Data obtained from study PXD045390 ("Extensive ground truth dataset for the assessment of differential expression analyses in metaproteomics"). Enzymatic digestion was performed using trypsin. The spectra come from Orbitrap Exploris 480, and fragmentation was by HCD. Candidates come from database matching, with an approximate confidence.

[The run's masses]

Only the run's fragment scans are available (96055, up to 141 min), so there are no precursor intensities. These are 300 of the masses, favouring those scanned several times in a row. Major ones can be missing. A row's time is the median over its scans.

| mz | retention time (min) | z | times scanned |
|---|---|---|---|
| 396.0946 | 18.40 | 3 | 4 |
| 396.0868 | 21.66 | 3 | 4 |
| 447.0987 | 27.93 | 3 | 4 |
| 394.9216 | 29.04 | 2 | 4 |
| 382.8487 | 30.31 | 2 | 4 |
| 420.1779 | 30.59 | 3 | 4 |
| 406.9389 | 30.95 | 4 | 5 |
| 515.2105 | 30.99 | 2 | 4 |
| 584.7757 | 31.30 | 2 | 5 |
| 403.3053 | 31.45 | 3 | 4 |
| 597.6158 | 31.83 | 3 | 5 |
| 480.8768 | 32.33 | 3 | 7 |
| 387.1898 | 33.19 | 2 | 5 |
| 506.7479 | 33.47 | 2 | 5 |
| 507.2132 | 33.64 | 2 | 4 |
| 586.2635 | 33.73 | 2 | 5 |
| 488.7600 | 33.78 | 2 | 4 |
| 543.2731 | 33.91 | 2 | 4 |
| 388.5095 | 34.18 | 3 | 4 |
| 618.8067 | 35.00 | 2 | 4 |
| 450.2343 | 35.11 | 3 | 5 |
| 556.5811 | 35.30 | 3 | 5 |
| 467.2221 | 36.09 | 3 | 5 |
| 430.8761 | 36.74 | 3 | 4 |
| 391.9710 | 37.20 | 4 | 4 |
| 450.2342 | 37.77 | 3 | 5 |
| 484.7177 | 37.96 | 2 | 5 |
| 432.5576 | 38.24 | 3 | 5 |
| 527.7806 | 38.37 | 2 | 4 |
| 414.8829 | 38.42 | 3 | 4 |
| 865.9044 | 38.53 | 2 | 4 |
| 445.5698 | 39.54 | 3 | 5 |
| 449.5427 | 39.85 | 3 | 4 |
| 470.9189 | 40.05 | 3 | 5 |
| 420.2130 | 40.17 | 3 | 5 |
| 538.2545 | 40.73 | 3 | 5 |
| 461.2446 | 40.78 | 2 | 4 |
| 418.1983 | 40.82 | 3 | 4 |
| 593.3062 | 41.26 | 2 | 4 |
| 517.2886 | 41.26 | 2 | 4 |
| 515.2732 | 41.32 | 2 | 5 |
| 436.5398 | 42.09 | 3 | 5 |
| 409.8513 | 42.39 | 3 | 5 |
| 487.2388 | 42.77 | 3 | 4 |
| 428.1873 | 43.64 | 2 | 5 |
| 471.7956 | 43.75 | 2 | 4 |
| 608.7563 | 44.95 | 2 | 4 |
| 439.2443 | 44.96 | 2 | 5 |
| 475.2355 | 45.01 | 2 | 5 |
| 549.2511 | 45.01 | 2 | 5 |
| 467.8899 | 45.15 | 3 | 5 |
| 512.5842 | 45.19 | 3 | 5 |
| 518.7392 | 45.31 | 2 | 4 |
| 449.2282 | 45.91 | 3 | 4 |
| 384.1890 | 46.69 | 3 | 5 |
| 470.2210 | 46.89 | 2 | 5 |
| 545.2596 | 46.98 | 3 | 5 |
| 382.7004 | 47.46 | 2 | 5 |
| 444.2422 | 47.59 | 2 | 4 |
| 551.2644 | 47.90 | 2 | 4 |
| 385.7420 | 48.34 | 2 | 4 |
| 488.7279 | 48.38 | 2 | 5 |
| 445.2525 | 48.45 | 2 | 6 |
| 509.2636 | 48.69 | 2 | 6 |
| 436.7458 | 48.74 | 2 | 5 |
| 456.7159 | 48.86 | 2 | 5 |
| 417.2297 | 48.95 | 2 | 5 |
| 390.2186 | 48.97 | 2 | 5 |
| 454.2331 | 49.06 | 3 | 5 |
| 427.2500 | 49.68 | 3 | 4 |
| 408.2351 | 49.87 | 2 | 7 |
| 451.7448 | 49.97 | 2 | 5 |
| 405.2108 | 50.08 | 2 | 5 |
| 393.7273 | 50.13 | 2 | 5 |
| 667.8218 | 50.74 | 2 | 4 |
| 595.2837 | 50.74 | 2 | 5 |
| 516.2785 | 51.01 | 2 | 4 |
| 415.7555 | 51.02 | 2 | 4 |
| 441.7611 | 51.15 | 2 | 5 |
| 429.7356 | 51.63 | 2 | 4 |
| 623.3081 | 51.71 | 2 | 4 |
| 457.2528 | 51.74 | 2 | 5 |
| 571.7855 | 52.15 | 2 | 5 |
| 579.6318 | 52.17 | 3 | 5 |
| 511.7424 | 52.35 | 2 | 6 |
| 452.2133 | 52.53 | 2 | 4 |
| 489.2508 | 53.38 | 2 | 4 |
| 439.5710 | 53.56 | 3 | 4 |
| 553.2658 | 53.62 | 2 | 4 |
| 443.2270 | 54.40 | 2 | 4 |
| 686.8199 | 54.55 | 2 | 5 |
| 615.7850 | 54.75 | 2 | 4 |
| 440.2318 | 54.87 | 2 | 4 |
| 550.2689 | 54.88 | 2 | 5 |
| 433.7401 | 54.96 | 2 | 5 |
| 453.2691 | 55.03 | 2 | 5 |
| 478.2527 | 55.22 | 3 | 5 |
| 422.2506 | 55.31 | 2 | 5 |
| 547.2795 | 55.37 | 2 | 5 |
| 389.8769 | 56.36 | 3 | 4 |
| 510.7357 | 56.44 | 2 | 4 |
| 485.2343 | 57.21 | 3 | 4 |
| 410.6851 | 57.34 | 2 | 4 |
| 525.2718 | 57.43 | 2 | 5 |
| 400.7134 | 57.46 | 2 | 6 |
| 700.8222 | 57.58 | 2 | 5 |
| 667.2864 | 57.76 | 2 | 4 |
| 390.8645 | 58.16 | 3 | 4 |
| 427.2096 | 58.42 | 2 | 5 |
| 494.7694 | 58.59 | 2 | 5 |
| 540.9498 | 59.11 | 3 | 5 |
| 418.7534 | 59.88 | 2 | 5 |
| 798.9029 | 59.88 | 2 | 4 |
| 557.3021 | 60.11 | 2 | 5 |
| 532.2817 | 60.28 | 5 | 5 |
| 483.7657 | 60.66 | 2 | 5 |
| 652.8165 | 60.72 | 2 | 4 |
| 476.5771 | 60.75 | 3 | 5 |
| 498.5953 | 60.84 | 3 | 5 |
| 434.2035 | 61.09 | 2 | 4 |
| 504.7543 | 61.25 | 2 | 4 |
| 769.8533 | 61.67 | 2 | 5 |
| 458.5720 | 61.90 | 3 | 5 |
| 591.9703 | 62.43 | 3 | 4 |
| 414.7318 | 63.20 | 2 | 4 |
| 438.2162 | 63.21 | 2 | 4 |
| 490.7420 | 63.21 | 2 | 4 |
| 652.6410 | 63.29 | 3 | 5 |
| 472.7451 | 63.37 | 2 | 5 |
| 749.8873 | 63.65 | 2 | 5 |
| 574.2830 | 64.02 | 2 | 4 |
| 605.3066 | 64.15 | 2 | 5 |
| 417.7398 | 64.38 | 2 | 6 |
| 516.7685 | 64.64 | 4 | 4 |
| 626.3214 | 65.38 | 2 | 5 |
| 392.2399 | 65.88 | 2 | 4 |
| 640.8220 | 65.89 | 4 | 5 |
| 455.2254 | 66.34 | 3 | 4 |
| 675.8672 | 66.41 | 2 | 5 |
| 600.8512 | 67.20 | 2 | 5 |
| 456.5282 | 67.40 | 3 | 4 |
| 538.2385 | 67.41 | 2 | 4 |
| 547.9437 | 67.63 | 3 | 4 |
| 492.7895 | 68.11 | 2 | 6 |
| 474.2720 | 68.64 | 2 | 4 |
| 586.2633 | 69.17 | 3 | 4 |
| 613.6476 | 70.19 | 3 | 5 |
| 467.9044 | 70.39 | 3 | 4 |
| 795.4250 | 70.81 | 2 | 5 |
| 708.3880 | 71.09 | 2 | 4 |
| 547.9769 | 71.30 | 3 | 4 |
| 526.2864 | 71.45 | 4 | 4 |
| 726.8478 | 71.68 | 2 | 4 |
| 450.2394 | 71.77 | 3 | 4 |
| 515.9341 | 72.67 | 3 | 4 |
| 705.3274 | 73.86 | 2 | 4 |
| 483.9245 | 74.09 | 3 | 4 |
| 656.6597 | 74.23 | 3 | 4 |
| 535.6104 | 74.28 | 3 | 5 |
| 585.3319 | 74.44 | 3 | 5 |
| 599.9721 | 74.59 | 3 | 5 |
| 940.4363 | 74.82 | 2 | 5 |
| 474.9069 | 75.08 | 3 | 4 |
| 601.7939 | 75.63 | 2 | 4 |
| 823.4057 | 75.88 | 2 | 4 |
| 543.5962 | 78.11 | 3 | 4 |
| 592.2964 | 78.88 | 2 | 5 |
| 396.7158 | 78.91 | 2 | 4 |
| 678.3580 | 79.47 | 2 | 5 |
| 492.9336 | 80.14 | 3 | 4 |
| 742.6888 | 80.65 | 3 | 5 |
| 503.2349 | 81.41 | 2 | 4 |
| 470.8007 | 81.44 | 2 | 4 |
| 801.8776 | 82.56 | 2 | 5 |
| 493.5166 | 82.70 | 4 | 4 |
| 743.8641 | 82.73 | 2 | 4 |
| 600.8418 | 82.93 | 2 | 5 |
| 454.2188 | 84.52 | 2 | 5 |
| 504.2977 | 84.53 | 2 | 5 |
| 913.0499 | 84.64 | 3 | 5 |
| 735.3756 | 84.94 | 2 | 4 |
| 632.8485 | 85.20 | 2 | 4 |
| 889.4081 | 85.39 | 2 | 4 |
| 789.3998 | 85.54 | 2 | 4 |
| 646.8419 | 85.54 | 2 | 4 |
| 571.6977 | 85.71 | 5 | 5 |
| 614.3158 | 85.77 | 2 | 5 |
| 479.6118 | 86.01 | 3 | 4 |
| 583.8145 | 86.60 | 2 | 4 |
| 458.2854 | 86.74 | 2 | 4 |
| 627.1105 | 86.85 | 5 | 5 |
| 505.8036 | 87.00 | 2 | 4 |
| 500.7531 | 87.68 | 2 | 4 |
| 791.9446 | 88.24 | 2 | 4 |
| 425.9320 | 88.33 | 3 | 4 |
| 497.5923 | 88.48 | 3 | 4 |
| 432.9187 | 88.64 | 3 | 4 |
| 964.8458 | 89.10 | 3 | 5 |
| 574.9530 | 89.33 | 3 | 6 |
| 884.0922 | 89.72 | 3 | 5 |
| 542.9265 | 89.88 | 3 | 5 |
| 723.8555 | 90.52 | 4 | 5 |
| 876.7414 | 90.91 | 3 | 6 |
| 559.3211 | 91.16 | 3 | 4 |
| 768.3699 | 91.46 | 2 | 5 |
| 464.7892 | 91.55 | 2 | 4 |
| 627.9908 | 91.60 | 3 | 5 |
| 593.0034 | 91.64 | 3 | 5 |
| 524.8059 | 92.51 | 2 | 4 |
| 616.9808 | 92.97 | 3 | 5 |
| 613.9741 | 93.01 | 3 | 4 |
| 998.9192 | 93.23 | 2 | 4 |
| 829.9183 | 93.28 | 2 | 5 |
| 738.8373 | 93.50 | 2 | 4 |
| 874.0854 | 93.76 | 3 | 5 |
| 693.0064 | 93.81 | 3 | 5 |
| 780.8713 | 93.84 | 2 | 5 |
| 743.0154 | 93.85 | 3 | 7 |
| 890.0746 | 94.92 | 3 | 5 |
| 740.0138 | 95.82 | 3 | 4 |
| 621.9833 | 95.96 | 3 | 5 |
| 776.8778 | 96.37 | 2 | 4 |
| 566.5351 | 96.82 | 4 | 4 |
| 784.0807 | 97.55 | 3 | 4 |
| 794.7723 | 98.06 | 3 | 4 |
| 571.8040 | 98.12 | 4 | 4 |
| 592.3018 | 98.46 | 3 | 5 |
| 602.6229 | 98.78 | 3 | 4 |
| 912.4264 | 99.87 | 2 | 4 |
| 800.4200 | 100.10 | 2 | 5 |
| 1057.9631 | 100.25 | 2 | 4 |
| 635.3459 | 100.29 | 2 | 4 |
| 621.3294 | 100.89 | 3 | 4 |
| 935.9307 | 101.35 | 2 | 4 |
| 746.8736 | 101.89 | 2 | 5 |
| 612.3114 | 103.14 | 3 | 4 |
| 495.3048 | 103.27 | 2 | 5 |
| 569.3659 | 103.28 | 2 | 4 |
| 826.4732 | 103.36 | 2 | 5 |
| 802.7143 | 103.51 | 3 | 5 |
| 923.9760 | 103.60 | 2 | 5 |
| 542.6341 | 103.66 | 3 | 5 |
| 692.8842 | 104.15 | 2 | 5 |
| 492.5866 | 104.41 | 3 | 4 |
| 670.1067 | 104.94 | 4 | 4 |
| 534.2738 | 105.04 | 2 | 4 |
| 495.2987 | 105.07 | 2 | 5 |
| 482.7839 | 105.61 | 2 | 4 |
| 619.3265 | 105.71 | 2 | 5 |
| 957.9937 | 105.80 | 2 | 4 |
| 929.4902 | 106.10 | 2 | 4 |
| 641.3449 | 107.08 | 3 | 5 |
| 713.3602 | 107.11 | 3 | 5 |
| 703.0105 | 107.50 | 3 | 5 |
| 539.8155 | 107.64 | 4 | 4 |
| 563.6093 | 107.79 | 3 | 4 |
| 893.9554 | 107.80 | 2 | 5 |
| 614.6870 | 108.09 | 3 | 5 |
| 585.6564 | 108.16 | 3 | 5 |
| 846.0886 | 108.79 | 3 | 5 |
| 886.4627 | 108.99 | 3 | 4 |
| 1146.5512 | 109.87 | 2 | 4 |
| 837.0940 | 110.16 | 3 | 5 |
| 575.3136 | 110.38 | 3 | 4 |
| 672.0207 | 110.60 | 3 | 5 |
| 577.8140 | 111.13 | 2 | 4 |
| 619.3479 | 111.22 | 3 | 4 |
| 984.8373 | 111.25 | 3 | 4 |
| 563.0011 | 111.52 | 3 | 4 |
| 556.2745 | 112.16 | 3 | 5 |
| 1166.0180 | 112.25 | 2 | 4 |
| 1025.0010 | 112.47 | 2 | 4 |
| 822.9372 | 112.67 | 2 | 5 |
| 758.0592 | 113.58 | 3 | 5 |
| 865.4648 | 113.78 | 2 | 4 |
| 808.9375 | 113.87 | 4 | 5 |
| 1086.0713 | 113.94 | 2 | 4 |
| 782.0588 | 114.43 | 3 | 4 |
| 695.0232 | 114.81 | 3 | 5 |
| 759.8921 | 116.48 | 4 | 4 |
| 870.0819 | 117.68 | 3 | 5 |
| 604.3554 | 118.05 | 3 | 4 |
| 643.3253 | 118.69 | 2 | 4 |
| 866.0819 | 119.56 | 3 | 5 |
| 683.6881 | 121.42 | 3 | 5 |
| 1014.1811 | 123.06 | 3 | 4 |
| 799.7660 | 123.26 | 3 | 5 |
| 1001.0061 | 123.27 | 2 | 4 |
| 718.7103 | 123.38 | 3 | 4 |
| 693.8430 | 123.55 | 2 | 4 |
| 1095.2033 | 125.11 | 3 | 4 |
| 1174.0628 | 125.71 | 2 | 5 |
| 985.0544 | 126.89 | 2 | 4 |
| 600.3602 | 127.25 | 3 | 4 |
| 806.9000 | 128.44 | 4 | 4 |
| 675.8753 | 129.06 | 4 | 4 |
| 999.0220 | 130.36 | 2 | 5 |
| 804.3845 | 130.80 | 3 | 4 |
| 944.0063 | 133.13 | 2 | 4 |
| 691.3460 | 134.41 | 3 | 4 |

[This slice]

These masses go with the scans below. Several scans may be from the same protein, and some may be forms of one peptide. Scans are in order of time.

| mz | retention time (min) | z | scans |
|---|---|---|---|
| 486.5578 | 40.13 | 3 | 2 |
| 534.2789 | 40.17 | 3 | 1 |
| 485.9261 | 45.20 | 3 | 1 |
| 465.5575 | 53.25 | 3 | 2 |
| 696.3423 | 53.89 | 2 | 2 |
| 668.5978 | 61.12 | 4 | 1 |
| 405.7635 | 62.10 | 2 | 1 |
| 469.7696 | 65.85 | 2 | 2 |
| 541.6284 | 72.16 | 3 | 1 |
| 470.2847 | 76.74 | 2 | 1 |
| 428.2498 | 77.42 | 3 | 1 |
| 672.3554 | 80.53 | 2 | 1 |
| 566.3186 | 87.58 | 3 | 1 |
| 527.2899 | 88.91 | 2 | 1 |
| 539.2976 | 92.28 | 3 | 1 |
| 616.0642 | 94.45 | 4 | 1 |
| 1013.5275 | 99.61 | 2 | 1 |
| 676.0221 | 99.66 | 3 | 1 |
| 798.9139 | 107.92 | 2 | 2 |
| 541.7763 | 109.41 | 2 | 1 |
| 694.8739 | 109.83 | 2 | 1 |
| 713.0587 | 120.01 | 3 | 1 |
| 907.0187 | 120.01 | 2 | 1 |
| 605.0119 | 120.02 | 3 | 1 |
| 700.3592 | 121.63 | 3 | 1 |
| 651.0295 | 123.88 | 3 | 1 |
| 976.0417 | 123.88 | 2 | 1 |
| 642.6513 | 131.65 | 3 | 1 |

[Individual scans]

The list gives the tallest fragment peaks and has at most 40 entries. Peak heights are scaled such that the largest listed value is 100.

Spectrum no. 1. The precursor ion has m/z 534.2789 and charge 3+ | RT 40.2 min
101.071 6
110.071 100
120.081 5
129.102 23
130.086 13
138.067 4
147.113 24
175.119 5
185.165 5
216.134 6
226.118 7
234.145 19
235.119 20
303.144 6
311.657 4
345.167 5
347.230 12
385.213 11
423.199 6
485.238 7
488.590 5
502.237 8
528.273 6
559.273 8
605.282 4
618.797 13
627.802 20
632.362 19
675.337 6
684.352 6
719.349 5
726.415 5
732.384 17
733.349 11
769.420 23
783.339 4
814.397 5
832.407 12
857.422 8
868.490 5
Fragment annotation:
147.11	y1 +K
234.15	y2 +S
347.23	y3 +I
632.36	y6 +GID
769.42	y7 +H
385.21	y7^2
868.49	y8 +V
732.38	y13^2
488.59	y13^3
235.12	b2 +HP
605.28	b5 +QQN
303.14	b5^2
832.41	b7 +QV
485.24	b8^2 +H
627.80	b11^2 +GID
684.35	b12^2 +I
129.10	y1-18
130.09	y1-17
216.13	y2-18
345.17	b3-18
814.40	b7-18
618.80	b11-18^2
675.34	b12-18^2
719.35	b13-17^2
528.27	prec-18^3
226.12	internal PQ
423.20	internal HGID
101.07	immonium Q
110.07	immonium H
Potential peptides:
* HPQQNQVHGIDISK (99%)
Protein: Glycosyl transferase (RL3328, Q1ME12, Rhizobium johnstonii)

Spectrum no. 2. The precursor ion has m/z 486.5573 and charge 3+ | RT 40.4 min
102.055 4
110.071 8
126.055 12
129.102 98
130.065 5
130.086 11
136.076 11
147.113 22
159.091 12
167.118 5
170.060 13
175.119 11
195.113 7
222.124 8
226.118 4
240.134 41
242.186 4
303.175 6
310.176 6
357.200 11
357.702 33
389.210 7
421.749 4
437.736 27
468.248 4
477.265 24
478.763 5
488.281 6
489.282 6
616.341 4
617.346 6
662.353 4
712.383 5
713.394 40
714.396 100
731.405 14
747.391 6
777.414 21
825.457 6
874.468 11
Fragment annotation:
147.11	y1 +K
310.18	y2 +Y
129.10	y1-18
130.09	y1-17
102.06	immonium E
136.08	immonium Y
159.09	immonium W
Potential peptides:
* WDGGTGEDKTTYK (60%)
Protein: Activator of Hsp90 ATPase homologue 1/2-like C-terminal domain-containing protein (RL3999, Q1MC43, Rhizobium johnstonii), if the peptide is right

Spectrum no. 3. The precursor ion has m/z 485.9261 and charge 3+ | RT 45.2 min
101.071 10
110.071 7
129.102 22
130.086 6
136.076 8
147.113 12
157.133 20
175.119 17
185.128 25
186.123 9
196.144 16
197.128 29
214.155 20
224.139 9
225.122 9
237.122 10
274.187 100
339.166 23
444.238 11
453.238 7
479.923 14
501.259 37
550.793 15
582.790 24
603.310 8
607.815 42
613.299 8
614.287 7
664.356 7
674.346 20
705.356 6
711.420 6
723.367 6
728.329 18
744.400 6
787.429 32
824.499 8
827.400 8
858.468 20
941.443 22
Fragment annotation:
175.12	y1 +R
274.19	y2 +V
444.24	y8^2
501.26	y9^2 +N
550.79	y10^2 +V
607.82	y11^2 +N
664.36	y12^2 +L
224.14	b2-18
225.12	b2-17
339.17	b3-17
582.79	b11-18^2
101.07	a1
214.16	a2
479.92	prec-18^3
Potential peptides:
* QLNVNASSRPDVR (99%)
Protein: Phosphate transport system permease protein PstA (RL0544, Q1MLW5, Rhizobium johnstonii)
Probably co-isolated: IALAQEAQK (2+, m/z 486.28): y1 147.11, b2 185.13, y5 603.31, y6 674.35, y7 787.43, y8 858.47

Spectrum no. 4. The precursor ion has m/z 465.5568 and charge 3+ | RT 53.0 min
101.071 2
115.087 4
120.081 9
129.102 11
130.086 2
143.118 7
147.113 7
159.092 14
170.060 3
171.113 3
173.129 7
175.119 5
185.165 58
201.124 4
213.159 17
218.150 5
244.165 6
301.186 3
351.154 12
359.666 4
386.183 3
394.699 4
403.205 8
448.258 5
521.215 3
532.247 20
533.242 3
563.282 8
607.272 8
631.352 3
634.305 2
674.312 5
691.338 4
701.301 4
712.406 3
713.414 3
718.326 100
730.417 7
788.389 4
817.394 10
Fragment annotation:
147.11	y1 +K
244.17	y2 +P
301.19	y3 +G
448.26	y4 +F
563.28	y5 +D
691.34	y6 +Q
788.39	y7 +P
394.70	y7^2
607.27	b5
129.10	y1-18
130.09	y1-17
674.31	y6-17
386.18	y7-17^2
101.07	immonium Q
120.08	immonium F
Potential peptides:
* FKDTDPQDFGPK (99%)
Protein: Glycosyl transferase (RL3328, Q1ME12, Rhizobium johnstonii)
Probably co-isolated: LVWENNR (2+, m/z 465.74): y1 175.12, b2 213.16, y3 403.21, y4 532.25, y5 718.33, y6 817.39

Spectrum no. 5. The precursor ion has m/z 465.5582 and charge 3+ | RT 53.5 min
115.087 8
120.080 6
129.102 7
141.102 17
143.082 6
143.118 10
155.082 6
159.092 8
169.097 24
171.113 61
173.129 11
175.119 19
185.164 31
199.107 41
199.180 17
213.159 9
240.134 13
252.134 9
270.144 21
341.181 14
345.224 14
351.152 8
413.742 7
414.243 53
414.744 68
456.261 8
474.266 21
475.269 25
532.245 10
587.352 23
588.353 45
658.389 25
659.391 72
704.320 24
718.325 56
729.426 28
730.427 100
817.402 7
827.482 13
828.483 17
Fragment annotation:
704.32	b6
129.10	y1-18
120.08	immonium F
Potential peptides:
* FKDTDPQDFGPK (60%)
Protein: Glycosyl transferase (RL3328, Q1ME12, Rhizobium johnstonii), if the peptide is right
Probably co-isolated: TPAALEAVR (2+, m/z 464.26): y1 175.12, b2 199.11, b3 270.14, b4 341.18, y3 345.22, y4 474.27, y5 587.35, y6 658.39, y7 729.43

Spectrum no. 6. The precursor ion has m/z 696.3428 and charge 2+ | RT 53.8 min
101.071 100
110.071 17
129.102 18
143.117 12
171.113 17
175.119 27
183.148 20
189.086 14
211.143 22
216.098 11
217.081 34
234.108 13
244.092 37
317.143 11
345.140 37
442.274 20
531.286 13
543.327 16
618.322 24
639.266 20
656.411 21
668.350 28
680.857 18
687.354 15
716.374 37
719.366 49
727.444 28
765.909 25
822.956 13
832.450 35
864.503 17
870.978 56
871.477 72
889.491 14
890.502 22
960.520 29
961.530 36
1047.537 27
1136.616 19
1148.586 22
Fragment annotation:
175.12	y1 +R
960.52	y8
216.10	b3 +AGS
317.14	b4 +T
101.07	a2
Potential peptides:
* AGSTDGM[+15.9949]RRTAPR (30%)
* AVAAAM[+15.9949]DAAAAMRR (5%)

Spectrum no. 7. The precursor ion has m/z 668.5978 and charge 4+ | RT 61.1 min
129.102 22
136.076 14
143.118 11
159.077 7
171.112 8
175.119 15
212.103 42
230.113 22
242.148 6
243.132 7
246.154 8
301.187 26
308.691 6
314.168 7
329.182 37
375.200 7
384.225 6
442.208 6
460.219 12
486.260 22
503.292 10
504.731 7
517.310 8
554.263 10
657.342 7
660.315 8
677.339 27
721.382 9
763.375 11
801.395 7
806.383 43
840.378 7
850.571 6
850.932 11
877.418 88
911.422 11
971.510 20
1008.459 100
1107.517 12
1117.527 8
Fragment annotation:
175.12	y1 +R
375.20	y3 +AE
503.29	y4 +K
308.69	y5^2 +I
971.51	y8 +PEE
486.26	y8^2
657.34	y11^2 +DQV
721.38	y12^2 +K
763.38	b7
1117.53	b11
801.40	b15^2
850.93	b16^2 +V
314.17	internal AEL
136.08	immonium Y
Potential peptides:
* YSTRPGTPGAELKDQVPEEIKAER (90%)
Protein: tRNA-2-methylthio-N(6)-dimethylallyladenosine synthase (miaB, Q1MMB6, Rhizobium johnstonii)
Probably co-isolated: ASAVMAEC[+57.0215]SALAR (2+, m/z 668.82): b2 159.08, b3 230.11, y2 246.15, b4 329.18, b5 460.22, y5 517.31, y6 677.34, y7 806.38, y8 877.42, y9 1008.46

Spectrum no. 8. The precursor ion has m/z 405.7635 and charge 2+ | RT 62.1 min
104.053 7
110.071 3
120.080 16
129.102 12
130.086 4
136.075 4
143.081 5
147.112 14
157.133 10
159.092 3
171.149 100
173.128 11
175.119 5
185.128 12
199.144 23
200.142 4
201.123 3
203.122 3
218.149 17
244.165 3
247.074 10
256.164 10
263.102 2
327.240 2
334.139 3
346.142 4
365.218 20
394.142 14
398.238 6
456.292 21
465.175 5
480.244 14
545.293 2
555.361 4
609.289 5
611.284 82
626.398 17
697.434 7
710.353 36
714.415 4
Fragment annotation:
175.12	y1 +R
456.29	y4 +PLA
555.36	y5 +V
626.40	y6 +A
697.43	y7 +A
185.13	b2 +LA
256.16	b3 +A
157.13	a2
Potential peptides:
* LAAVPLAR (85%)
Protein: MarR family transcriptional regulator (RL2425, Q1MGK4, Rhizobium johnstonii)
Probably co-isolated: VVMDFAK (2+, m/z 405.21): y1 147.11, b2 199.14, y2 218.15, y3 365.22, y4 480.24, y5 611.28, y6 710.35

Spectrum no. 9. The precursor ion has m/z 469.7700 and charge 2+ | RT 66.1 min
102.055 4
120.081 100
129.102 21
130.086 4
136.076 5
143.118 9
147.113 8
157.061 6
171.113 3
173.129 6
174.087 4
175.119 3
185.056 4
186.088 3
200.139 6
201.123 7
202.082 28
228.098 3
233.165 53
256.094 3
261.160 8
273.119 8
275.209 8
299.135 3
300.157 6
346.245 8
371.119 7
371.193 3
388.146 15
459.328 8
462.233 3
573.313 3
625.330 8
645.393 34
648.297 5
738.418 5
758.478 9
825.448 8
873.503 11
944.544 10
Fragment annotation:
147.11	y1 +K
625.33	y5
738.42	y6 +L
825.45	y7 +S
201.12	b2 +LS
129.10	y1-18
130.09	y1-17
173.13	a2
120.08	immonium F
Potential peptides:
* LSLFLSMK (40%)
* LSLFLAM[+15.9949]K (30%)
Probably co-isolated: FISNADIGEIAKK (3+, m/z 469.26): b2 261.16, y2 275.21, y3 346.25, y4 459.33, b4 462.23, y6 645.39, b6 648.30, y7 758.48, y8 873.50

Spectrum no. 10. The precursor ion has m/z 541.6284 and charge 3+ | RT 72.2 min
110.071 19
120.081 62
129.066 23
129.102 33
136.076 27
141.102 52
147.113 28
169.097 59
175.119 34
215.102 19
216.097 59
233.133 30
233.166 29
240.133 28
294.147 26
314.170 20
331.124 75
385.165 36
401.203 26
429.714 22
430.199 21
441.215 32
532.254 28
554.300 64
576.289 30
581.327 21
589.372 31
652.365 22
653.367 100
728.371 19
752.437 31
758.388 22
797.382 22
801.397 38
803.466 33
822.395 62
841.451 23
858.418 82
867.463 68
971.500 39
Fragment annotation:
175.12	y1 +R
576.29	y4 +TYH
801.40	y6 +PQ
401.20	y6^2
858.42	y7 +G
429.71	y7^2
971.50	y8 +I
169.10	b2 +AP
240.13	b3 +A
652.37	b7
141.10	a2
314.17	internal VDV
581.33	internal PAVDVV
110.07	immonium H
136.08	immonium Y
Potential peptides:
* APAVDVVIGPQTYHR (99%)
Protein: tRNA-2-methylthio-N(6)-dimethylallyladenosine synthase (miaB, Q1MMB6, Rhizobium johnstonii)

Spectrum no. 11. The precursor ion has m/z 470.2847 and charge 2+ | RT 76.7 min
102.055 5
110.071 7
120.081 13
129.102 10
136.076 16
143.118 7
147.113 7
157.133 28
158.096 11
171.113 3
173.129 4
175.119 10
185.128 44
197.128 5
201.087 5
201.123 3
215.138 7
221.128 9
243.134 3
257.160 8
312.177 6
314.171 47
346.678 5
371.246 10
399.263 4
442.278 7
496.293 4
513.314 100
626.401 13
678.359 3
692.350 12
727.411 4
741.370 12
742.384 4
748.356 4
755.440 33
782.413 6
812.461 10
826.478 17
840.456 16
Fragment annotation:
175.12	y1 +R
513.31	y5
257.16	y5^2
626.40	y6 +I
755.44	y7 +E
826.48	y8 +A
185.13	b2 +LA
314.17	b3 +E
157.13	a2
143.12	internal GL-28
171.11	internal GL
201.09	internal AE
215.14	internal EI-28
243.13	internal EI
102.06	immonium E
Potential peptides:
* LAEIPGLAR (99%)
Protein: tRNA-2-methylthio-N(6)-dimethylallyladenosine synthase (miaB, Q1MMB6, Rhizobium johnstonii)

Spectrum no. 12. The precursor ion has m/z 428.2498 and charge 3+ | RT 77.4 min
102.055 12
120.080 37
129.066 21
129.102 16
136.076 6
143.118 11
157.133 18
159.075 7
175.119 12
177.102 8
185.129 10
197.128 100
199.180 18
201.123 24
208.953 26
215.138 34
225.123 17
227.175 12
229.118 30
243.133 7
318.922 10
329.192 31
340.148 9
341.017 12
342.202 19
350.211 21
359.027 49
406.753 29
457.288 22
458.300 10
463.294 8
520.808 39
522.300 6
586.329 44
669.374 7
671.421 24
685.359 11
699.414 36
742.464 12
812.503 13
Fragment annotation:
175.12	y1 +R
329.19	y3 +PG
457.29	y4 +K
586.33	y5 +E
699.41	y6 +L
350.21	y6^2
812.50	y7 +L
406.75	y7^2
463.29	y8^2 +L
520.81	y9^2 +D
243.13	b2 +EI
225.12	b2-18
340.15	b3-18
102.06	a1
215.14	a2
342.20	internal IDL
Potential peptides:
* EIDLLLEKPGR (99%)
Protein: tRNA-2-methylthio-N(6)-dimethylallyladenosine synthase (miaB, Q1MMB6, Rhizobium johnstonii)

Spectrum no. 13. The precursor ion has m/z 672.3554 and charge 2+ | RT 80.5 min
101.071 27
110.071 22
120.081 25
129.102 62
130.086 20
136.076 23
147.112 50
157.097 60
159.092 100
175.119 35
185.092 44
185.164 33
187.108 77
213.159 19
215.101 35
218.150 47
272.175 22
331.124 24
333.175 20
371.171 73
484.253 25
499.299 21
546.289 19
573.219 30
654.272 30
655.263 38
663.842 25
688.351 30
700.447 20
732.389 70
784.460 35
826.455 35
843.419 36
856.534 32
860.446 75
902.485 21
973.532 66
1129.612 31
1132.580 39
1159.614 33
Fragment annotation:
147.11	y1 +K
218.15	y2 +A
333.18	y3 +D
546.29	y5 +NV
732.39	y7 +SV
860.45	y8 +Q
973.53	y9 +L
1159.61	y10 +W
185.09	b2 +SP
371.17	b3 +W
484.25	b4 +L
129.10	y1-18
130.09	y1-17
843.42	y8-17
157.10	a2
663.84	prec-17^2
187.11	internal SV
215.10	internal VD
101.07	immonium Q
159.09	immonium W
Potential peptides:
* SPWLQSVNVDAK (99%)
Protein: tRNA-2-methylthio-N(6)-dimethylallyladenosine synthase (miaB, Q1MMB6, Rhizobium johnstonii)

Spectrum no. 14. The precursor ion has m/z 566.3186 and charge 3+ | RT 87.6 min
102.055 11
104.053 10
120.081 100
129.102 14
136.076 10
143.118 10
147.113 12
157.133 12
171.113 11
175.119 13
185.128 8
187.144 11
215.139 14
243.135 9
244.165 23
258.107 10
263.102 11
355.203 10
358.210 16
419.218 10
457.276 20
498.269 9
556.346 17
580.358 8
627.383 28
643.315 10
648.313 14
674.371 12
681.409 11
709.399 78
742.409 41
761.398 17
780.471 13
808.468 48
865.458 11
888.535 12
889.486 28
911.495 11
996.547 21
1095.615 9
Fragment annotation:
147.11	y1 +K
244.17	y2 +P
358.21	y3 +N
457.28	y4 +V
556.35	y5 +V
627.38	y6 +A
742.41	y7 +D
889.49	y8 +F
580.36	b6
709.40	b7 +E
355.20	b7^2
808.47	b8 +V
129.10	a2
263.10	internal FD
102.06	immonium E
120.08	immonium F
Potential peptides:
* VGRPVAEVFDAVVNPK (99%)
Protein: Activator of Hsp90 ATPase homologue 1/2-like C-terminal domain-containing protein (RL3999, Q1MC43, Rhizobium johnstonii)
Probably co-isolated: LGNTFAVSEVLHGNLK (3+, m/z 566.98): b2 171.11, y6 681.41, y7 780.47, y9 996.55, y10 1095.62

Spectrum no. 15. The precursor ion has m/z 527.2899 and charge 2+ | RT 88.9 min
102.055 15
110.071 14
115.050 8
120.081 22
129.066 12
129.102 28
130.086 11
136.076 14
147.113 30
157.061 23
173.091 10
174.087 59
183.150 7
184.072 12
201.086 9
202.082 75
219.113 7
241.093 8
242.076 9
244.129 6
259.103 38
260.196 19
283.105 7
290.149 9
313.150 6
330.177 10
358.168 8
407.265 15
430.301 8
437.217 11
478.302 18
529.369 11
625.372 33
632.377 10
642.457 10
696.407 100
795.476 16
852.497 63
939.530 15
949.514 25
Fragment annotation:
147.11	y1 +K
260.20	y2 +I
407.27	y3 +F
478.30	y4 +A
625.37	y5 +F
696.41	y6 +A
795.48	y7 +V
852.50	y8 +G
939.53	y9 +S
202.08	b2 +NS
259.10	b3 +G
358.17	b4 +V
129.10	y1-18
130.09	y1-17
184.07	b2-18
241.09	b3-18
242.08	b3-17
174.09	a2
330.18	a4
219.11	internal AF
244.13	internal SGV
290.15	internal AFA
437.22	internal AFAF
120.08	immonium F
Potential peptides:
* NSGVAFAFIK (99%)
Protein: Glycosyl transferase (RL3328, Q1ME12, Rhizobium johnstonii)

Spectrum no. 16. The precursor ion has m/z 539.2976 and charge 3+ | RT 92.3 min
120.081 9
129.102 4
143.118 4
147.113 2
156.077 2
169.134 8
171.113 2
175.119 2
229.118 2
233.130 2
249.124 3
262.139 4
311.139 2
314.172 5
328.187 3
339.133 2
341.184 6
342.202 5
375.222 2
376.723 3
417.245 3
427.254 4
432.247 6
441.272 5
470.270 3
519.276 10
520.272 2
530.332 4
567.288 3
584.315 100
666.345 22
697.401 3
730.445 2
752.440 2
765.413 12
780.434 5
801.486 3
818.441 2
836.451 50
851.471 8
Fragment annotation:
147.11	y1 +K
262.14	y2 +D
375.22	y3 +L
432.25	y4 +G
519.28	y5 +S
666.35	y6 +F
765.41	y7 +V
836.45	y8 +A
470.27	b4
584.32	b5 +N
341.18	b6^2 +P
780.43	b7 +V
851.47	b8 +A
129.10	y1-18
818.44	y8-18
567.29	b5-17
752.44	a7
143.12	internal VA-28
171.11	internal VA
229.12	internal LD
120.08	immonium F
Potential peptides:
* ARIENPVAVFSGLDK (99%)
Protein: Conserved hypothetical exported protein (RL2086, Q1MHI5, Rhizobium johnstonii)

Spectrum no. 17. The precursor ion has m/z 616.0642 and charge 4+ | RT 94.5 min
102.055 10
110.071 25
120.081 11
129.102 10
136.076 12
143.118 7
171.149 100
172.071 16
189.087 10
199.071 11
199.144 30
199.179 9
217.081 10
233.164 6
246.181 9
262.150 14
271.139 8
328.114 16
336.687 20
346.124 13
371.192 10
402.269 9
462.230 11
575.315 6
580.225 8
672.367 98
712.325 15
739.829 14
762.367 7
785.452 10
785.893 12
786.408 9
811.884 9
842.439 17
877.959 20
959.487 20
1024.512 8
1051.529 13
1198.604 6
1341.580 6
Fragment annotation:
262.15	y2 +SR
462.23	y4 +AE
575.32	y5 +I
672.37	y6 +P
336.69	y6^2
785.45	y7 +L
785.89	y13^2
842.44	y14^2 +I
877.96	y15^2 +A
959.49	y16^2 +Y
199.14	b2 +VV
171.15	a2
189.09	internal DT-28
199.07	internal DT-18
217.08	internal DT
328.11	internal DTE-18
346.12	internal DTE
102.06	immonium E
110.07	immonium H
120.08	immonium F
136.08	immonium Y
Potential peptides:
* VVDTEYAIEDKFEHLPIAESR (99%)
Protein: tRNA-2-methylthio-N(6)-dimethylallyladenosine synthase (miaB, Q1MMB6, Rhizobium johnstonii)

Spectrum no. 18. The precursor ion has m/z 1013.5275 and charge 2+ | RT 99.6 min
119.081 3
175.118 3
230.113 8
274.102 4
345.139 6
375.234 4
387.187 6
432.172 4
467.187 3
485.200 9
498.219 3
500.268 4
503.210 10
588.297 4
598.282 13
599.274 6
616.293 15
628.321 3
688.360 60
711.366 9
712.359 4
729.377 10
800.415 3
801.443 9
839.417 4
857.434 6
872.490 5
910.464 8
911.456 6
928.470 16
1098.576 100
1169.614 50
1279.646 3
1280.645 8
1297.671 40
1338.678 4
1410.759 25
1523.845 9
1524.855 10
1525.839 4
Fragment annotation:
175.12	y1 +R
375.23	y3 +SL
688.36	y6 +PSE
801.44	y7 +I
872.49	y8 +A
1098.58	y10 +PE
1169.61	y11 +A
1297.67	y12 +Q
1410.76	y13 +L
1523.85	y14 +L
230.11	b2 +TQ
345.14	b3 +D
432.17	b4 +S
503.21	b5 +A
616.29	b6 +L
729.38	b7 +L
857.43	b8 +Q
928.47	b9 +A
1338.68	b13
1280.65	y12-17
485.20	b5-18
598.28	b6-18
711.37	b7-18
839.42	b8-18
910.46	b9-18
588.30	a6
274.10	internal DSA
387.19	internal DSAL
1524.86	y14 13C
Potential peptides:
* TQDSALLQAPEAIPSESLR (99%)
Protein: tRNA-2-methylthio-N(6)-dimethylallyladenosine synthase (miaB, Q1MMB6, Rhizobium johnstonii)

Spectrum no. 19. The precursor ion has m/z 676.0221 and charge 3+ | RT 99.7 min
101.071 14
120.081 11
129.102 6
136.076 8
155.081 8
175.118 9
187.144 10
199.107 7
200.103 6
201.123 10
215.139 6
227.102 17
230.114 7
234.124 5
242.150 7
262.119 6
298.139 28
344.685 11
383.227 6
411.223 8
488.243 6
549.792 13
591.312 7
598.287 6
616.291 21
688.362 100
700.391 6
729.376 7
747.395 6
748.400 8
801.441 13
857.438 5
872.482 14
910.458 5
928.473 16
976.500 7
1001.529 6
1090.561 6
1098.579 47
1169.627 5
Same neutral mass as scan 18, at another charge and at about the same time. Shared peaks include that scan's b8, b9, y1, y6, y7, y8, y10 and y11.
Fragment annotation:
175.12	y1 +R
591.31	y5
688.36	y6 +P
344.69	y6^2
801.44	y7 +I
872.48	y8 +A
1001.53	y9 +E
1098.58	y10 +P
549.79	y10^2
1169.63	y11 +A
230.11	b2 +TQ
616.29	b6
729.38	b7 +L
857.44	b8 +Q
928.47	b9 +A
598.29	b6-18
910.46	b9-18
199.11	internal PE-28
200.10	internal QA
201.12	internal SL
227.10	internal PE
242.15	internal LQ
298.14	internal APE
411.22	internal PEAI
101.07	immonium Q
Potential peptides:
* TQDSALLQAPEAIPSESLR (99%)
Protein: tRNA-2-methylthio-N(6)-dimethylallyladenosine synthase (miaB, Q1MMB6, Rhizobium johnstonii)

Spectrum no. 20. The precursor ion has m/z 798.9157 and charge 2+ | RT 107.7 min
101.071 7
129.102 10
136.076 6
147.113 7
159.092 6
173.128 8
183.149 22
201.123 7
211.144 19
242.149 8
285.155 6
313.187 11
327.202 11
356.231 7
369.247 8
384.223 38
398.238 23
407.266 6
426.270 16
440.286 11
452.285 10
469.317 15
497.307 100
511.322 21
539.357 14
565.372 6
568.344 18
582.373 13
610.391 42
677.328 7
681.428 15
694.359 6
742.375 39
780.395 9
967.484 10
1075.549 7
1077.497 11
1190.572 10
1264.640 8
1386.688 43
Fragment annotation:
147.11	y1 +K
1077.50	y9
1190.57	y10 +L
1386.69	y12 +PV
742.38	y13^2 +P
211.14	b2 +LP
407.27	b4 +PV
129.10	y1-18
183.15	a2
159.09	immonium W
Potential peptides:
* LPPVLDVEWNAESK (90%)
Protein: Glycosyl transferase (RL3328, Q1ME12, Rhizobium johnstonii)

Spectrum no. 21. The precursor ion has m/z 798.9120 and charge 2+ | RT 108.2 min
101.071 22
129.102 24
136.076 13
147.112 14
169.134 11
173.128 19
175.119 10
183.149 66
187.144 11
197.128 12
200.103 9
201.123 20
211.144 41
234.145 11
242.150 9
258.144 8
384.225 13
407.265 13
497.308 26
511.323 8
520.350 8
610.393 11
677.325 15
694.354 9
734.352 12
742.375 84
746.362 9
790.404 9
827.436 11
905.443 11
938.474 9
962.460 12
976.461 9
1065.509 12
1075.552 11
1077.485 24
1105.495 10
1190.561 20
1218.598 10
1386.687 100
Same precursor as scan 20 and at about the same time. Recurring here: scan 20's b2, b4, y1, y9, y10, y12 and y13^2.
Fragment annotation:
147.11	y1 +K
234.15	y2 +S
734.35	y6
962.46	y8 +VE
1077.49	y9 +D
1190.56	y10 +L
1386.69	y12 +PV
742.38	y13^2 +P
211.14	b2 +LP
407.27	b4 +PV
520.35	b5 +L
129.10	y1-18
183.15	a2
790.40	prec-17^2
169.13	internal PV-28
197.13	internal PV
Potential peptides:
* LPPVLDVEWNAESK (90%)
Protein: Glycosyl transferase (RL3328, Q1ME12, Rhizobium johnstonii)

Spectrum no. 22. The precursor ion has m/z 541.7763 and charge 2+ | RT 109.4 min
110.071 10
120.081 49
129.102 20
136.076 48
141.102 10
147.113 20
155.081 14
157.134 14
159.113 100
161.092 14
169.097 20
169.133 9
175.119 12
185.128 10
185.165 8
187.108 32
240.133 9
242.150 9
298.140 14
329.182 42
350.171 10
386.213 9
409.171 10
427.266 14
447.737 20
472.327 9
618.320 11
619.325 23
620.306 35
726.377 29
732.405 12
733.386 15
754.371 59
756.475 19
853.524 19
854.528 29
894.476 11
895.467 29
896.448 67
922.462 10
Fragment annotation: none
Potential peptides: no reliable match

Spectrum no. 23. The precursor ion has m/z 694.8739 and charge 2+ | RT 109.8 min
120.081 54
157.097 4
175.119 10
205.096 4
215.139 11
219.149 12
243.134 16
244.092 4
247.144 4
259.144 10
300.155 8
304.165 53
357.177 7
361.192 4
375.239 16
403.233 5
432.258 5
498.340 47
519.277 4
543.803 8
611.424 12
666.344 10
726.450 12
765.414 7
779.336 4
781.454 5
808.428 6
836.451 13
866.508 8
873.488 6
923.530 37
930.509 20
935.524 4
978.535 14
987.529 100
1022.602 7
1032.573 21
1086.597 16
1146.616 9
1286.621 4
Against scan 16, this peptide measures about 227.14 Da lighter. Shared peaks include scan 16's y5, y6, y7 and y8. Shifted by that mass: scan 16's b4 to 243.13 (b2 here), b5 to 357.18 (b3 here).
Fragment annotation:
519.28	y5
666.34	y6 +F
765.41	y7 +V
836.45	y8 +A
935.52	y9 +V
1032.57	y10 +P
1146.62	y11 +N
243.13	b2 +IE
357.18	b3 +N
215.14	a2
120.08	immonium F
Potential peptides:
* IENPVAVFSGLDK (99%)
Protein: Conserved hypothetical exported protein (RL2086, Q1MHI5, Rhizobium johnstonii)
Probably co-isolated: VGFVGGM[+15.9949]DIPLIR (2+, m/z 695.38): b2 157.10, y1 175.12, b3 304.17, b4 403.23, y4 498.34, y5 611.42, y6 726.45, b8 779.34, y7 873.49, y8 930.51, y9 987.53, y10 1086.60

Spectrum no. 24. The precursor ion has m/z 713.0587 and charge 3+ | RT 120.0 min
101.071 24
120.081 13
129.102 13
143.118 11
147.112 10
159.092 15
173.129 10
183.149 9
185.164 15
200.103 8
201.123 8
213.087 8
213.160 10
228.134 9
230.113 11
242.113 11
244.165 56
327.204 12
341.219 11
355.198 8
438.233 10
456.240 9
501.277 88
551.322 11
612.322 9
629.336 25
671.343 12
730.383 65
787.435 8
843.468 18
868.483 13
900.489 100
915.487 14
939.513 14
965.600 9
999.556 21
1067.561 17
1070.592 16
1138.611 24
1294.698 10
Fragment annotation:
501.28	y5
629.34	y6 +Q
730.38	y7 +T
843.47	y8 +I
900.49	y9 +G
999.56	y10 +V
1070.59	y11 +A
242.11	b3 +SGP
355.20	b4 +L
456.24	b5 +T
868.48	b9
939.51	b10 +A
1138.61	b12 +QA
1294.70	b14 +VG
438.23	b5-18
551.32	b6-18
327.20	a4
200.10	internal AQ
228.13	internal AVG
230.11	internal TQ
341.22	internal AVGI
101.07	immonium Q
Potential peptides:
* SGPLTIGELAQAVGITQPGATR (99%)
Protein: MarR family transcriptional regulator (RL2425, Q1MGK4, Rhizobium johnstonii)

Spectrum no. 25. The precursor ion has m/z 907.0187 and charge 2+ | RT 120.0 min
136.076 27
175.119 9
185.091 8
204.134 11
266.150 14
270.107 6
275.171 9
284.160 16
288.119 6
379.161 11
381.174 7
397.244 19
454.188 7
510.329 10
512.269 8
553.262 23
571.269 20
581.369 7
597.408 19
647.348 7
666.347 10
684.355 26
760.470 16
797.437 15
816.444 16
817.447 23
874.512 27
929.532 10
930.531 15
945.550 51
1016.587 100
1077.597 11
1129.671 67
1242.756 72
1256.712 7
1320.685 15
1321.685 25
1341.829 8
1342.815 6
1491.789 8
Fragment annotation:
175.12	y1 +R
597.41	y5
760.47	y6 +Y
874.51	y7 +N
945.55	y8 +A
1016.59	y9 +A
1129.67	y10 +I
1242.76	y11 +L
1341.83	y12 +V
288.12	b3 +ATD
571.27	b6 +PSV
684.36	b7 +L
797.44	b8 +I
270.11	b3-18
454.19	b5-18
553.26	b6-18
666.35	b7-18
185.09	internal PS
266.15	internal PSV-18
284.16	internal PSV
397.24	internal PSVL
510.33	internal PSVLI
581.37	internal PSVLIA
136.08	immonium Y
Potential peptides:
* ATDPSVLIAANYPVLLR (99%)
Protein: Phosphate transport system permease protein PstA (RL0544, Q1MLW5, Rhizobium johnstonii)

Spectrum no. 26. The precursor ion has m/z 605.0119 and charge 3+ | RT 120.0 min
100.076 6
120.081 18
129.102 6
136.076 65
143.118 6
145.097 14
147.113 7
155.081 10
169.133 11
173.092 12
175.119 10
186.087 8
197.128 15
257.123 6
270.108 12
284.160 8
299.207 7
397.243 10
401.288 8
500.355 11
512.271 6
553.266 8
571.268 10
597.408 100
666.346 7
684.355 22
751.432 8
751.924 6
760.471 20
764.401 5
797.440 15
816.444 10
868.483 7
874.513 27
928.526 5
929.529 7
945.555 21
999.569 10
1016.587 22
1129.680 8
Same neutral mass as scan 25, at another charge and at about the same time. Shared peaks include that scan's b8, y1, y5, y6, y7, y8, y9 and y10.
Fragment annotation:
175.12	y1 +R
401.29	y3 +LL
500.36	y4 +V
597.41	y5 +P
299.21	y5^2
760.47	y6 +Y
874.51	y7 +N
945.56	y8 +A
1016.59	y9 +A
1129.68	y10 +I
173.09	b2 +AT
571.27	b6
684.36	b7 +L
797.44	b8 +I
868.48	b9 +A
928.53	y8-17
999.57	y9-17
155.08	b2-18
270.11	b3-18
553.27	b6-18
666.35	b7-18
145.10	a2
169.13	internal PV-28
186.09	internal AN
197.13	internal PV
257.12	internal AAN
284.16	internal PSV
397.24	internal PSVL
136.08	immonium Y
Potential peptides:
* ATDPSVLIAANYPVLLR (99%)
Protein: Phosphate transport system permease protein PstA (RL0544, Q1MLW5, Rhizobium johnstonii)

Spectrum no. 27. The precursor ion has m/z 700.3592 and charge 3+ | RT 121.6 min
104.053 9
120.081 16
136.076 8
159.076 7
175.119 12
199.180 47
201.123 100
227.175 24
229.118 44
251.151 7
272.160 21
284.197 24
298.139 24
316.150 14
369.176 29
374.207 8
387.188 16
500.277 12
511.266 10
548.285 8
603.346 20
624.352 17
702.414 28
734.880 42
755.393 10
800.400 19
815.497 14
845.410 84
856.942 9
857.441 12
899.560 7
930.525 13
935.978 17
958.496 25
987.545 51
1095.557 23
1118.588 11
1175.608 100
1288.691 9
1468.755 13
Fragment annotation:
175.12	y1 +R
845.41	y8
958.50	y9 +L
1095.56	y10 +H
548.29	y10^2
1468.76	y13 +PYL
734.88	y13^2
800.40	y14^2 +M
856.94	y15^2 +L
935.98	y17^2 +SA
229.12	b2 +DL
316.15	b3 +S
387.19	b4 +A
500.28	b5 +L
298.14	b3-18
369.18	b4-18
201.12	a2
159.08	internal SA
251.15	internal LH
272.16	internal LSA
374.21	internal PYL
511.27	internal PYLH
624.35	internal PYLHL
104.05	immonium M
136.08	immonium Y
857.44	y15^2 13C
Potential peptides:
* DLSALMPYLHLPVQSGSDR (99%)
Protein: tRNA-2-methylthio-N(6)-dimethylallyladenosine synthase (miaB, Q1MMB6, Rhizobium johnstonii)

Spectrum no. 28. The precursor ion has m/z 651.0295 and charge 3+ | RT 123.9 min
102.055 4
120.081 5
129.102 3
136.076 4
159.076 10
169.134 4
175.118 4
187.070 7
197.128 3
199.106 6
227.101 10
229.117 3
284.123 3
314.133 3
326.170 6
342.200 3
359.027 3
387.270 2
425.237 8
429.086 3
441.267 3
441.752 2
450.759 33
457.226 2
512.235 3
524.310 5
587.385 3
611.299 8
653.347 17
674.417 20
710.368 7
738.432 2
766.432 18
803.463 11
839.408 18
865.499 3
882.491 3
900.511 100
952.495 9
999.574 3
Fragment annotation:
175.12	y1 +R
387.27	y3 +VL
587.39	y5 +SI
674.42	y6 +S
803.46	y7 +E
900.51	y8 +P
450.76	y8^2
999.57	y9 +V
187.07	b2 +DA
284.12	b3 +P
512.24	b5 +VE
611.30	b6 +V
710.37	b7 +V
839.41	b8 +E
952.50	b9 +L
441.75	y8-18^2
159.08	a2
169.13	internal PV-28
197.13	internal PV
199.11	internal PE-28
227.10	internal PE
229.12	internal VE
314.13	internal PES
326.17	internal PVE
342.20	internal VEL
425.24	internal PVEV
441.27	internal VVEL
457.23	internal EVVE
653.35	internal PVEVVE
102.06	immonium E
Potential peptides:
* DAPVEVVELVPESSIVLR (99%)
Protein: Activator of Hsp90 ATPase homologue 1/2-like C-terminal domain-containing protein (RL3999, Q1MC43, Rhizobium johnstonii)

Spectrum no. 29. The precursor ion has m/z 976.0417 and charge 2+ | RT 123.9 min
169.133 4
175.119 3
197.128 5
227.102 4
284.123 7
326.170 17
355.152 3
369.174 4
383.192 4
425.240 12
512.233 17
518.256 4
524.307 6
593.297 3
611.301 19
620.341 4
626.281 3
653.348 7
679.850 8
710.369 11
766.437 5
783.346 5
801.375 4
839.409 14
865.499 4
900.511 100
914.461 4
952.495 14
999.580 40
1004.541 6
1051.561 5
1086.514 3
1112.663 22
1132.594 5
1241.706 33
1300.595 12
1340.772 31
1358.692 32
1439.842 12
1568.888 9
Same neutral mass as scan 28, at another charge and at about the same time. The peaks in common include that scan's b5, b6, b7, b8, b9, y1, y8 and y9.
Fragment annotation:
175.12	y1 +R
900.51	y8
999.58	y9 +V
1112.66	y10 +L
1241.71	y11 +E
1340.77	y12 +V
1439.84	y13 +V
1568.89	y14 +E
284.12	b3 +DAP
383.19	b4 +V
512.23	b5 +E
611.30	b6 +V
710.37	b7 +V
839.41	b8 +E
952.50	b9 +L
1051.56	b10 +V
593.30	b6-18
169.13	internal PV-28
197.13	internal PV
227.10	internal PE
326.17	internal PVE
425.24	internal PVEV
524.31	internal PVEVV
653.35	internal PVEVVE
Potential peptides:
* DAPVEVVELVPESSIVLR (99%)
Protein: Activator of Hsp90 ATPase homologue 1/2-like C-terminal domain-containing protein (RL3999, Q1MC43, Rhizobium johnstonii)
Probably co-isolated: LFAADPDALGDVDVAVPEQGDVIC[+57.0215]VTLK (3+, m/z 976.50): b5 518.26, y5 620.34, b8 801.38, b9 914.46, y9 1004.54, y10 1132.59, b13 1300.60, y12 1358.69

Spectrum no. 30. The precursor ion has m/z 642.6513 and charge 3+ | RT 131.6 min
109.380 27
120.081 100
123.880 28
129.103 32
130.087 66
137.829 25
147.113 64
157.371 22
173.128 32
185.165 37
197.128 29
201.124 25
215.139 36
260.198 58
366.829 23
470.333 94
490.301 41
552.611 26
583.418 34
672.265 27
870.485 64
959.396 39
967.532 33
Fragment annotation: none
Potential peptides: unassigned

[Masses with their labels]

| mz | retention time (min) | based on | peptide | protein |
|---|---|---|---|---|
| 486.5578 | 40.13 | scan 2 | WDGGTGEDKTTYK (uncertain) | Activator of Hsp90 ATPase homologue 1/2-like C-terminal domain-containing protein (Q1MC43), if the peptide is right |
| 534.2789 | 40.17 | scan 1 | HPQQNQVHGIDISK | Glycosyl transferase (Q1ME12) |
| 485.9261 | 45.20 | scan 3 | QLNVNASSRPDVR | Phosphate transport system permease protein PstA (Q1MLW5) |
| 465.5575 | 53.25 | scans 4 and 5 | FKDTDPQDFGPK | Glycosyl transferase (Q1ME12) |
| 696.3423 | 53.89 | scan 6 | AGSTDGM[+15.9949]RRTAPR (only a guess) | - |
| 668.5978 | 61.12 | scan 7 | YSTRPGTPGAELKDQVPEEIKAER | miaB |
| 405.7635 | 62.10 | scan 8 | LAAVPLAR | MarR family transcriptional regulator (Q1MGK4) |
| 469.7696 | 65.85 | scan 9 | LSLFLSMK (only a guess) | - |
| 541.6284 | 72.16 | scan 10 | APAVDVVIGPQTYHR | miaB |
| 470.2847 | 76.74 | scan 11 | LAEIPGLAR | miaB |
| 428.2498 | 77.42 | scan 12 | EIDLLLEKPGR | miaB |
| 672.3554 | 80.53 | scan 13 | SPWLQSVNVDAK | miaB |
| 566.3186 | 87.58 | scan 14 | VGRPVAEVFDAVVNPK | Activator of Hsp90 ATPase homologue 1/2-like C-terminal domain-containing protein (Q1MC43) |
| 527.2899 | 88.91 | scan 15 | NSGVAFAFIK | Glycosyl transferase (Q1ME12) |
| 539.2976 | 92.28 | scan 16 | ARIENPVAVFSGLDK | Conserved hypothetical exported protein (Q1MHI5) |
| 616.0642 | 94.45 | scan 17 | VVDTEYAIEDKFEHLPIAESR | miaB |
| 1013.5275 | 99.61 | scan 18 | TQDSALLQAPEAIPSESLR | miaB |
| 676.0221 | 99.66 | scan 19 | TQDSALLQAPEAIPSESLR | miaB |
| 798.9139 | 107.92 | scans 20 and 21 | LPPVLDVEWNAESK | Glycosyl transferase (Q1ME12) |
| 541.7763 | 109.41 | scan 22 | unknown | - |
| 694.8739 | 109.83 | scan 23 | IENPVAVFSGLDK | Conserved hypothetical exported protein (Q1MHI5) |
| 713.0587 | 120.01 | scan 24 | SGPLTIGELAQAVGITQPGATR | MarR family transcriptional regulator (Q1MGK4) |
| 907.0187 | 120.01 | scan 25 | ATDPSVLIAANYPVLLR | Phosphate transport system permease protein PstA (Q1MLW5) |
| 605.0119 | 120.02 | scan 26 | ATDPSVLIAANYPVLLR | Phosphate transport system permease protein PstA (Q1MLW5) |
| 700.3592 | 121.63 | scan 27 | DLSALMPYLHLPVQSGSDR | miaB |
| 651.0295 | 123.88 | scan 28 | DAPVEVVELVPESSIVLR | Activator of Hsp90 ATPase homologue 1/2-like C-terminal domain-containing protein (Q1MC43) |
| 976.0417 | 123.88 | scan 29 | DAPVEVVELVPESSIVLR | Activator of Hsp90 ATPase homologue 1/2-like C-terminal domain-containing protein (Q1MC43) |
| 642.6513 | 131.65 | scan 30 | unknown | - |

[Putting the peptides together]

- Scans 1, 4, 15, 20 and 21: 4 peptides of Glycosyl transferase (RL3328, Q1ME12, Rhizobium johnstonii). These scans cover residues 37-62, 74-83 and 139-152 of its 265 residues. Scan 5 may belong here too.
- Scans 3, 25 and 26: 2 peptides of Phosphate transport system permease protein PstA (RL0544, Q1MLW5, Rhizobium johnstonii). These scans cover residues 87-103 and 109-121 of its 440 residues.
- Scans 7, 10, 11, 12, 13, 17, 18, 19 and 27: 8 peptides of tRNA-2-methylthio-N(6)-dimethylallyladenosine synthase (miaB, Q1MMB6, Rhizobium johnstonii). These scans cover residues 2-20, 122-136, 150-170, 255-263, 284-302, 368-391, 414-424 and 433-444 of its 473 residues.
- Scans 8 and 24: 2 peptides of MarR family transcriptional regulator (RL2425, Q1MGK4, Rhizobium johnstonii). These scans cover residues 54-75 and 147-154 of its 163 residues.
- Scans 14, 28 and 29: 2 peptides of Activator of Hsp90 ATPase homologue 1/2-like C-terminal domain-containing protein (RL3999, Q1MC43, Rhizobium johnstonii). These scans cover residues 11-26 and 53-70 of its 160 residues. Scan 2 may belong here too.
- Scans 16 and 23: 2 peptides of Conserved hypothetical exported protein (RL2086, Q1MHI5, Rhizobium johnstonii). These scans cover residues 31-45 of its 146 residues.